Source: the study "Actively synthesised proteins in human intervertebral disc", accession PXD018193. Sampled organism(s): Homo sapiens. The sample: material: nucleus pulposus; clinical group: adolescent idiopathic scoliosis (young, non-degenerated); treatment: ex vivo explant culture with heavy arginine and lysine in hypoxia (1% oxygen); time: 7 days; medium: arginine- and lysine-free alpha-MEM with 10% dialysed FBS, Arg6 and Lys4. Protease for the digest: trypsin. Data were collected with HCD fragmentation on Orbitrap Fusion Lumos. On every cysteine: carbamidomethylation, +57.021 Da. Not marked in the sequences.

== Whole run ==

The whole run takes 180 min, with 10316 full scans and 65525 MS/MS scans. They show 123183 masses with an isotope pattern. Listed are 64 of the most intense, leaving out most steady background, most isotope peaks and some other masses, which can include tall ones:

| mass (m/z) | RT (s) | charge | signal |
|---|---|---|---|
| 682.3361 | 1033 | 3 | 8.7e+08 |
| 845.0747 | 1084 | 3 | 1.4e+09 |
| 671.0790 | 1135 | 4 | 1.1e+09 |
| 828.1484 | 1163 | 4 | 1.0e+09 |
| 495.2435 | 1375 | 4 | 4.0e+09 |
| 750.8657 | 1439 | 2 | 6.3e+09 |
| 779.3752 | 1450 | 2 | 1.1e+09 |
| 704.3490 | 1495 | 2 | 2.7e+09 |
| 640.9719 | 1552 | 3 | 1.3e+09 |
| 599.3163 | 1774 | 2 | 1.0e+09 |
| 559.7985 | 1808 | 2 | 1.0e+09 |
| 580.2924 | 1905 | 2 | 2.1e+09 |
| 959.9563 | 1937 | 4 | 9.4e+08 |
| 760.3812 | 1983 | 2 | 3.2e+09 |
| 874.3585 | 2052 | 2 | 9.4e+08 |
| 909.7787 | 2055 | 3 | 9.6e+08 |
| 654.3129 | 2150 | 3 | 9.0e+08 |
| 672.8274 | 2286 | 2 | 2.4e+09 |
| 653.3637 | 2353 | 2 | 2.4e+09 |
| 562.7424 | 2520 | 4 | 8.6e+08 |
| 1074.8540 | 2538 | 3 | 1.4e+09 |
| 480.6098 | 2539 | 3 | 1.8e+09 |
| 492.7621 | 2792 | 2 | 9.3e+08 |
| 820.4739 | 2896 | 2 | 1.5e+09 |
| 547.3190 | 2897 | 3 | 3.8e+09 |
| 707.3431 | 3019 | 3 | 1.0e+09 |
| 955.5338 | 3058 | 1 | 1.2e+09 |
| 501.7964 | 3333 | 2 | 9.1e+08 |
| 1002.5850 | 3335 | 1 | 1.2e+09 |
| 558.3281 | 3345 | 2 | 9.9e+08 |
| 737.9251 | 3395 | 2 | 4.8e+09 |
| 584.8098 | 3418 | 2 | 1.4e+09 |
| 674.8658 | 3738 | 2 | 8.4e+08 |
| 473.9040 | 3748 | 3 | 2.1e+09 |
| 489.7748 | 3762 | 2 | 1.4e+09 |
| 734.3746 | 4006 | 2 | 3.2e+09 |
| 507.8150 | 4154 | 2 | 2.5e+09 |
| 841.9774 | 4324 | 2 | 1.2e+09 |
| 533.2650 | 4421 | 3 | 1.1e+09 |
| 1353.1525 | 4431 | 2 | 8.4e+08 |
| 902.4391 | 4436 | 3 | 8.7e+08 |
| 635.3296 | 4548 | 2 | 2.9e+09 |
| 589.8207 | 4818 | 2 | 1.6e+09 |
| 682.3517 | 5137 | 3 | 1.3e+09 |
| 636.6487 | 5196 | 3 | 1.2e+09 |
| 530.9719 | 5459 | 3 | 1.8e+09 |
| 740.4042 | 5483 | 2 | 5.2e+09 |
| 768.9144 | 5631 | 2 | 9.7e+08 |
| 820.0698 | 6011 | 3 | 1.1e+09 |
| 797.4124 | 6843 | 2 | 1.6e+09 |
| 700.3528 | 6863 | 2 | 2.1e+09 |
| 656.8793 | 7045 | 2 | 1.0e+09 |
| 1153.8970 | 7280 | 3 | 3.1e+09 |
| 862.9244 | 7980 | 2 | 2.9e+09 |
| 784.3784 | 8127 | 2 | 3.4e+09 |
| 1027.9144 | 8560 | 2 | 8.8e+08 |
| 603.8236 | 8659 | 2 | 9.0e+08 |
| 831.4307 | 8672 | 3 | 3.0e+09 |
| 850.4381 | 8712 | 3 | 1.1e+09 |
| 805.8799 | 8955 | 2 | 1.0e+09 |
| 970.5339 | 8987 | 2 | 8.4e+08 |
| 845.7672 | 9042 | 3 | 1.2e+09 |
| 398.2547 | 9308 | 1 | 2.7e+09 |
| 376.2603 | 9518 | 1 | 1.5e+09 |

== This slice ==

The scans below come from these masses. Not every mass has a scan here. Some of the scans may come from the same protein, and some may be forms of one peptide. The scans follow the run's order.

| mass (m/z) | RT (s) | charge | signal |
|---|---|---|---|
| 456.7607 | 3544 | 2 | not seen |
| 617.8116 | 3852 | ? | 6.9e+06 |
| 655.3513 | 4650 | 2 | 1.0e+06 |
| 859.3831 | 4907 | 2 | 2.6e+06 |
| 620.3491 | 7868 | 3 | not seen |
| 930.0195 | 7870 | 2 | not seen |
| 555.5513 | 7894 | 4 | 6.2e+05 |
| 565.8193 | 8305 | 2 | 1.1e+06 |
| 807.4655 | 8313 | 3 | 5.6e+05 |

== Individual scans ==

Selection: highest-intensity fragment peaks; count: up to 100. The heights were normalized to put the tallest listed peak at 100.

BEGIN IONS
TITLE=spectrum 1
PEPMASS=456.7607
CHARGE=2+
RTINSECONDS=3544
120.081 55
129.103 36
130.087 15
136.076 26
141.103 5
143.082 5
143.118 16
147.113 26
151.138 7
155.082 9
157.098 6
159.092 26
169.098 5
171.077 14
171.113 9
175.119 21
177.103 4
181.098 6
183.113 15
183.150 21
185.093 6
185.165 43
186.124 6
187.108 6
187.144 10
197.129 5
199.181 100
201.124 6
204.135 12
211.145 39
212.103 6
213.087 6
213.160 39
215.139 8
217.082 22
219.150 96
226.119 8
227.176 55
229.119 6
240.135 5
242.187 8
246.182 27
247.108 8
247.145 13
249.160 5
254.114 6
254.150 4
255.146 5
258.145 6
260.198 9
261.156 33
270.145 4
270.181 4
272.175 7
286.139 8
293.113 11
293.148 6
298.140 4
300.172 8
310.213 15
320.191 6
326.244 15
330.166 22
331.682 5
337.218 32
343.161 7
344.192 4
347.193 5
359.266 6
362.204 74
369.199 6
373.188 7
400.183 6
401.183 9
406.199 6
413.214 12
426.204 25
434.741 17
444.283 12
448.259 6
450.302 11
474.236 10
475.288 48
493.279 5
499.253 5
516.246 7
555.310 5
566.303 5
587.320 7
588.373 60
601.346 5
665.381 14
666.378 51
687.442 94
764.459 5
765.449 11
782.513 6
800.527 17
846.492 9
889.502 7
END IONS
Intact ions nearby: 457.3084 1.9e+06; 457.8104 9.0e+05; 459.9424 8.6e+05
Sequences that fit: {"FVSELWK[+4.0251]": "60%", "something unlisted": "40%"}
Peak assignments:
* 219.150 = a2
* 120.081 = imm. F
* 666.378 = y5
* 337.218 = y2
* 159.092 = imm. W
* 247.145 = b2
* 450.302 = y3
* 765.449 = y6
* 151.138 = y1
* 320.191 = y2-NH3

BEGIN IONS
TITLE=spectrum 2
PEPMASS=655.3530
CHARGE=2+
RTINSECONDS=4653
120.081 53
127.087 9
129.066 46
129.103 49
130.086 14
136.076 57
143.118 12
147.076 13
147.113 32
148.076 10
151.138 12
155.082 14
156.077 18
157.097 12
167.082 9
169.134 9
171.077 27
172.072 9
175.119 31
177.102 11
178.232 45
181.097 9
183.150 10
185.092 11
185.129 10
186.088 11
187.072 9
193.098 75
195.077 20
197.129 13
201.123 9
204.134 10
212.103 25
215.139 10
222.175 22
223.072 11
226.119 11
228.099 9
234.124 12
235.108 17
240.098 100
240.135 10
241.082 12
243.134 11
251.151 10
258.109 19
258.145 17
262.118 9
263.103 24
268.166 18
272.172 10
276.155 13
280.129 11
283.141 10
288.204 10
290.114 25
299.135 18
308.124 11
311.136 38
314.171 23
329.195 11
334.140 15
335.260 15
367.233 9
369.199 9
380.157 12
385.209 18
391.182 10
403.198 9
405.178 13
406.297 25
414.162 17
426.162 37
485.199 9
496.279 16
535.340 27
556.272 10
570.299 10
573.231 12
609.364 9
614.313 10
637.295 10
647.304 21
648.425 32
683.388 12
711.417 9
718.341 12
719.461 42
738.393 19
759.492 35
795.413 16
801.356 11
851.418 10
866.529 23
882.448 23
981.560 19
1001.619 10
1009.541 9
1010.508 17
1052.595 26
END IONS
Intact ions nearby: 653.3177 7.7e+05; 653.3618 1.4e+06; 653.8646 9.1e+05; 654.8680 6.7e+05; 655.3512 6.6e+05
Sequences that fit: {"EQADFAIEALAK[+4.0251]": "99%"}
Peak assignments:
* 240.098 = b2-H2O
* 120.081 = imm. F
* 719.461 = y7
* 311.136 = b3-H2O
* 426.162 = b4-H2O
* 648.425 = y6
* 535.340 = y5
* 1052.595 = y10
* 406.297 = y4
* 314.171 = internal-AIE
* 866.529 = y8
* 222.175 = y2
* 981.560 = y9
* 258.109 = b2
* 385.209 = internal-AIEA
* 334.140 = internal-ADF
* 335.260 = y3
* 405.178 = internal-ADFA
* 151.138 = y1
* 241.082 = b2-NH3
* 573.231 = b5-H2O

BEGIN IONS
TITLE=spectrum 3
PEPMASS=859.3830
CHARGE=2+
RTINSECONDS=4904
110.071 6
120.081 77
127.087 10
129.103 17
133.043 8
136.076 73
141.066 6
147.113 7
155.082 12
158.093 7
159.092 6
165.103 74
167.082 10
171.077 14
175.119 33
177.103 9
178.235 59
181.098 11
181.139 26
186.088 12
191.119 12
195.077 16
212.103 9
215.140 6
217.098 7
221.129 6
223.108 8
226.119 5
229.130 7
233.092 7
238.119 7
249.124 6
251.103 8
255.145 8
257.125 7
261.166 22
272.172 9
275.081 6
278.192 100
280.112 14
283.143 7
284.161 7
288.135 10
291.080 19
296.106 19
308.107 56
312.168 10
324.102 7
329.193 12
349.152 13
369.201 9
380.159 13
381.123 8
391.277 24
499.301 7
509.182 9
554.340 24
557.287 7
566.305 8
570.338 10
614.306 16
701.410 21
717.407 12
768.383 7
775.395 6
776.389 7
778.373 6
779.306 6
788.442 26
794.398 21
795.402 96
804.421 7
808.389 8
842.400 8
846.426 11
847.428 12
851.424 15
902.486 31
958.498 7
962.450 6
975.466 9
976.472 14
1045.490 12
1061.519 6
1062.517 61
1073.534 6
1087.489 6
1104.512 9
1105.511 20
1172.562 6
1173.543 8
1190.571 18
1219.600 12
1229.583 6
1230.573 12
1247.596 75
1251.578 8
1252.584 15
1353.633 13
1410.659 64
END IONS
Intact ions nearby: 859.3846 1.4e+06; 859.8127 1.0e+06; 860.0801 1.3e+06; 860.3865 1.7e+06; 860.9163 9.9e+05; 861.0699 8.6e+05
Sequences that fit: {"FCYGQCNSFYIPR[+6.0201]": "99%"}
Peak assignments:
* 278.192 = y2
* 120.081 = imm. F
* 1247.596 = y10
* 136.076 = imm. Y
* 1410.659 = y11
* 1062.517 = y8
* 308.107 = b2
* 902.486 = y7
* 181.139 = y1
* 788.442 = y6
* 391.277 = y3
* 554.340 = y4
* 261.166 = y2-NH3
* 701.410 = y5
* 296.106 = internal-CY-CO
* 1190.571 = y9
* 280.112 = a2
* 349.152 = internal-YGQ
* 1045.490 = y8-NH3
* 1230.573 = y10-NH3
* 186.088 = internal-GQ
* 509.182 = internal-CYGQ
* 133.043 = imm. C(cam)
* 381.123 = internal-CYG
* 1173.543 = y9-NH3
* 324.102 = internal-CY
* 158.093 = internal-GQ-CO
* 275.081 = internal-CN
* 1229.583 = y10-H2O
* 1172.562 = y9-H2O

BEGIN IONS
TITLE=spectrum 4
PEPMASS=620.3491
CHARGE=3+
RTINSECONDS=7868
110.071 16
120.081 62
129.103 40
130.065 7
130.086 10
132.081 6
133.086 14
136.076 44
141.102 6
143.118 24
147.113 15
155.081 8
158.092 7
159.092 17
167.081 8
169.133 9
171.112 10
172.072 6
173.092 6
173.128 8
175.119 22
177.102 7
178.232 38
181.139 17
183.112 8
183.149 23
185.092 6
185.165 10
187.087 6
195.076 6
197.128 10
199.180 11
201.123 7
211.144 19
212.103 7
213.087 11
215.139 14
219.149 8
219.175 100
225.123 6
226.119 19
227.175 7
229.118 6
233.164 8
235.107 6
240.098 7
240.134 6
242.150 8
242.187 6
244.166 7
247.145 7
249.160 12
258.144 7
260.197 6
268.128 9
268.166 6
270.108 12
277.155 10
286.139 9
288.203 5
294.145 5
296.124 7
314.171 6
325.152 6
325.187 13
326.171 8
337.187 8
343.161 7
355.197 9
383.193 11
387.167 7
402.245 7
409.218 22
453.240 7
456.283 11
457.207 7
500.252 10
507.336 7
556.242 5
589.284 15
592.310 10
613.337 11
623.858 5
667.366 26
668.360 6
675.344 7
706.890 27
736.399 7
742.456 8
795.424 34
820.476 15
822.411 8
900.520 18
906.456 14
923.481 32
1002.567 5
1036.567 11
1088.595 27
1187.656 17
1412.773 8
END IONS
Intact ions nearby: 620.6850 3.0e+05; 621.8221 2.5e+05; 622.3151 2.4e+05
Sequences that fit: {"WAELLPLLQQCQVVR[+6.0201]": "90%"}
Peak assignments:
* 795.424 = y6
* 923.481 = y7
* 667.366 = y5
* 181.139 = y1
* 159.092 = imm. W
* 906.456 = y7-NH3
* 1036.567 = y8
* 613.337 = b5
* 500.252 = b4
* 507.336 = y4
* 387.167 = b3
* 623.858 = y10++

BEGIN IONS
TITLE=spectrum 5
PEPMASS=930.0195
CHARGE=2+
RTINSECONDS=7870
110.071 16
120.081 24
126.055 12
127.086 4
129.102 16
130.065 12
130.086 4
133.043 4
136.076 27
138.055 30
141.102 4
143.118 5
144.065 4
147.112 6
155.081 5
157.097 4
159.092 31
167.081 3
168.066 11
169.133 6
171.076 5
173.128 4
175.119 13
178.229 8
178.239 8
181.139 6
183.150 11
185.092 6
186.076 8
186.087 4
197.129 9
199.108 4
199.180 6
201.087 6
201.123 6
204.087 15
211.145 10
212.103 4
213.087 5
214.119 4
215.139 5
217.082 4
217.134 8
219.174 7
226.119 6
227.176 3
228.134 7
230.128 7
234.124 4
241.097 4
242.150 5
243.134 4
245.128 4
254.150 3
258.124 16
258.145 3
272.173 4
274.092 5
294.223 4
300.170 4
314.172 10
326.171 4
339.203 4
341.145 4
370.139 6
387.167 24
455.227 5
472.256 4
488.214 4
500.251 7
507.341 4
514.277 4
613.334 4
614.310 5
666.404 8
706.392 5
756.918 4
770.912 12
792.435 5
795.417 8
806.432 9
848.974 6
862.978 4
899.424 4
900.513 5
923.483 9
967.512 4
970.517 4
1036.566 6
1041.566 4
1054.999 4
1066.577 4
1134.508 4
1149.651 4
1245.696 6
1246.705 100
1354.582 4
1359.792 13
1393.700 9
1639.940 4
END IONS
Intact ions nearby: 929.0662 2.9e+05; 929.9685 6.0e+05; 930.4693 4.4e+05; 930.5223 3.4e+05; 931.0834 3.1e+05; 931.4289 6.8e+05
The same neutral mass as scan 4, at another charge and at about the same time. Recurring here: that scan's b3, b4, b5, y1, y6, y7 and y8.
Sequences that fit: {"WAELLPLLQQCQVVR[+6.0201]": "99%"}
Peak assignments:
* 1246.705 = y10
* 159.092 = imm. W
* 387.167 = b3
* 258.124 = b2
* 1359.792 = y11
* 314.172 = internal-AEL
* 923.483 = y7
* 795.417 = y6
* 500.251 = b4
* 230.128 = a2
* 181.139 = y1
* 1036.566 = y8
* 1149.651 = y9
* 613.334 = b5
* 133.043 = imm. C(cam)
* 472.256 = a4

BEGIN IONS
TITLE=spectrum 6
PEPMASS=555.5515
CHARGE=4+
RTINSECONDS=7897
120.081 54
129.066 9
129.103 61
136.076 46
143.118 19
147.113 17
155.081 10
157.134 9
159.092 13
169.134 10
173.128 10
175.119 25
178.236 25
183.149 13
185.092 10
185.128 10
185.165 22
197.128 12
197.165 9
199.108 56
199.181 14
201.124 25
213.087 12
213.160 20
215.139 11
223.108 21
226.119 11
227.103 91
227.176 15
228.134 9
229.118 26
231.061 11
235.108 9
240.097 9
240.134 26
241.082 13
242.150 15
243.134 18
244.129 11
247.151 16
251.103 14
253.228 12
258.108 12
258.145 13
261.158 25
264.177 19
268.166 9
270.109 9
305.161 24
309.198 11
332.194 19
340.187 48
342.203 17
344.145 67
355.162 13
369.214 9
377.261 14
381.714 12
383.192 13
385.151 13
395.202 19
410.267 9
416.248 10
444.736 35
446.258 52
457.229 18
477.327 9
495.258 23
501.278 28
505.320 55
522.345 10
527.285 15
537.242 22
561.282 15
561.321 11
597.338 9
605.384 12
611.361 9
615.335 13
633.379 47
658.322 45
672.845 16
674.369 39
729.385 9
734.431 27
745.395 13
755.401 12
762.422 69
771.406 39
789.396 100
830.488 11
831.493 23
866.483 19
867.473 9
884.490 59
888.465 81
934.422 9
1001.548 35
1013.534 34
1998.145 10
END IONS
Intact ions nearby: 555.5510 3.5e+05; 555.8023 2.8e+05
Sequences that fit: {"TR[+6.0201]LQQELDDLLVDLDHQR[+6.0201]": "99%"}
Peak assignments:
* 789.396 = y6
* 888.465 = y7
* 762.422 = b6
* 344.145 = internal-LDD
* 505.320 = b4
* 446.258 = y3
* 633.379 = b5
* 674.369 = y5
* 1001.548 = y8
* 444.736 = y7++
* 501.278 = y8++
* 734.431 = a6
* 264.177 = b2
* 395.202 = y6++
* 457.229 = internal-LDDL
* 342.203 = internal-DLL
* 247.151 = b2-NH3
* 672.845 = y11++
* 561.282 = y4
* 377.261 = b3
* 615.335 = y10++
* 745.395 = b6-NH3
* 381.714 = b6++
* 605.384 = a5
* 309.198 = y2
* 729.385 = y12++
* 477.327 = a4

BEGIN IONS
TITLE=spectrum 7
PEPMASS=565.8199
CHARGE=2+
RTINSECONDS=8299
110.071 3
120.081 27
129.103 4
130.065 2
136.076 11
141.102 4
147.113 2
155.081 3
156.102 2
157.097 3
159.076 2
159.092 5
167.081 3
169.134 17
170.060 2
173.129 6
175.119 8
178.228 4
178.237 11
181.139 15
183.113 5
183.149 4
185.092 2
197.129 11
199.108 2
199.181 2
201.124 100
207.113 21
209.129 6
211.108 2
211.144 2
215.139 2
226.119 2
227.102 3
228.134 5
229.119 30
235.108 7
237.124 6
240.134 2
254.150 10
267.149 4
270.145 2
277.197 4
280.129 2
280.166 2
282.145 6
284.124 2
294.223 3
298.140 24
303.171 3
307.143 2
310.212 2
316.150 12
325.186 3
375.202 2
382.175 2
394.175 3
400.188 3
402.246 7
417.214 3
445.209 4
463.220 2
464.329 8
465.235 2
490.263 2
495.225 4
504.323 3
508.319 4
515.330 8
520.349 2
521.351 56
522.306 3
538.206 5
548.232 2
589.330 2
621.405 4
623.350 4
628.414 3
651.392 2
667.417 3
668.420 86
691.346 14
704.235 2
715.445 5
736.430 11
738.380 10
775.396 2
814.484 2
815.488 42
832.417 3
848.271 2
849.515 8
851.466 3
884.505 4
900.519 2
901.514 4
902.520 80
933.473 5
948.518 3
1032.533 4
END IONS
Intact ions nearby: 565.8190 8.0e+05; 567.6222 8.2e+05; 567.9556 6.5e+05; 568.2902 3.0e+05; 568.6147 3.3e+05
Sequences that fit: {"DLSFFGGLLR[+6.0201]": "99%"}
Peak assignments:
* 201.124 = a2
* 668.420 = y6
* 902.520 = y8
* 521.351 = y5
* 815.488 = y7
* 229.119 = b2
* 120.081 = imm. F
* 298.140 = b3-H2O
* 207.113 = internal-SF-CO
* 181.139 = y1
* 316.150 = b3
* 464.329 = y4
* 235.108 = internal-SF
* 228.134 = internal-GGL
* 277.197 = y2-NH3
* 884.505 = y8-H2O
* 445.209 = b4-H2O
* 504.323 = y5-NH3
* 294.223 = y2
* 375.202 = internal-FGGL
* 382.175 = internal-SFF
* 651.392 = y6-NH3
* 463.220 = b4
* 211.108 = b2-H2O

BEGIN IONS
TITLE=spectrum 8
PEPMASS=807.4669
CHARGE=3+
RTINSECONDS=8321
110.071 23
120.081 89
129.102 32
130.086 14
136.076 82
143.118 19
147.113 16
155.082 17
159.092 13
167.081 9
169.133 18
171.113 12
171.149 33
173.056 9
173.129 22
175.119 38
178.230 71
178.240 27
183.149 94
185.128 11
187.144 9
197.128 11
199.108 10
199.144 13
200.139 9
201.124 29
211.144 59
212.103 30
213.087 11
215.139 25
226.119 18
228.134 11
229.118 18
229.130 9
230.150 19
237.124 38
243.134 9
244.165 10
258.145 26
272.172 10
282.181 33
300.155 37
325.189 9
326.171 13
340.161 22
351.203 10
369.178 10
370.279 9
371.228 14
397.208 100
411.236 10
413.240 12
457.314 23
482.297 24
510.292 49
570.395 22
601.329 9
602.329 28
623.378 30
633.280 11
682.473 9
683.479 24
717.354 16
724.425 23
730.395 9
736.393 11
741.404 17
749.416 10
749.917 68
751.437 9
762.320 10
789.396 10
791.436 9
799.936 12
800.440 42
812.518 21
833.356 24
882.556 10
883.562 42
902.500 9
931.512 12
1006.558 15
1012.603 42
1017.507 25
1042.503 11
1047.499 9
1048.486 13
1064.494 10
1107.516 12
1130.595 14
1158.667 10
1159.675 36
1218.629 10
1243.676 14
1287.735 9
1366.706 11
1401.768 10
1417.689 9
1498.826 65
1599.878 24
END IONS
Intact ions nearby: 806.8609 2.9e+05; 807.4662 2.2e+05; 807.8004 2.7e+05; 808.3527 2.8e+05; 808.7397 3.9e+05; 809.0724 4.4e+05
Sequences that fit: {"VVPLADIITPNQFEAELLSGR[+6.0201]K[+4.0251]": "99%"}
Peak assignments:
* 397.208 = internal-PLAD
* 120.081 = imm. F
* 749.917 = y13++
* 1498.826 = y13
* 510.292 = internal-PLADI
* 800.440 = y14++
* 1012.603 = y9
* 883.562 = y8
* 300.155 = internal-LAD
* 1159.675 = y10
* 282.181 = internal-PLA
* 171.149 = a2
* 623.378 = internal-PLADII
* 258.145 = internal-LSG
* 1599.878 = y14
* 683.479 = y6
* 457.314 = y4
* 570.395 = y5
* 340.161 = internal-PNQ
* 812.518 = y7
* 741.404 = y13-NH3++
* 1006.558 = y18++
* 371.228 = internal-LLSG
* 199.144 = b2
* 413.240 = internal-LADI
* 1401.768 = y12
* 370.279 = y3
* 1287.735 = y11
* 791.436 = y14-H2O++

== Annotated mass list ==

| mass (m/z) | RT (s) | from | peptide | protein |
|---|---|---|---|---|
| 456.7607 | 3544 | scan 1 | FVSELWK[+4.0251] (uncertain) | MYH9, if the peptide is right |
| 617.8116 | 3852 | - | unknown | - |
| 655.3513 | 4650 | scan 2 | EQADFAIEALAK[+4.0251] | MYH9 (or a close relative) |
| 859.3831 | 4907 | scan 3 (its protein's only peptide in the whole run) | FCYGQCNSFYIPR[+6.0201] | GREM1 (or a close relative) (rests on one peptide) |
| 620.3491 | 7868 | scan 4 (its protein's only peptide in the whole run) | WAELLPLLQQCQVVR[+6.0201] | RNH1 (rests on one peptide) |
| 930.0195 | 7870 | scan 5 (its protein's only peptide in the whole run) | WAELLPLLQQCQVVR[+6.0201] | RNH1 (rests on one peptide) |
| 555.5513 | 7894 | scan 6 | TR[+6.0201]LQQELDDLLVDLDHQR[+6.0201] | MYH9 |
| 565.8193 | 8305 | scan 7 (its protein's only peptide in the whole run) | DLSFFGGLLR[+6.0201] | P3H1 (rests on one peptide) |
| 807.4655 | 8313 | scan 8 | VVPLADIITPNQFEAELLSGR[+6.0201]K[+4.0251] | PDXK |

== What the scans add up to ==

- Scans 2 and 6: 2 peptides of Myosin-9 (MYH9, P35579). These scans cover residues 408-419 and 1416-1433 of its 1960 residues. 1 of the peptides could also come from a close relative. Scan 1 may belong here too.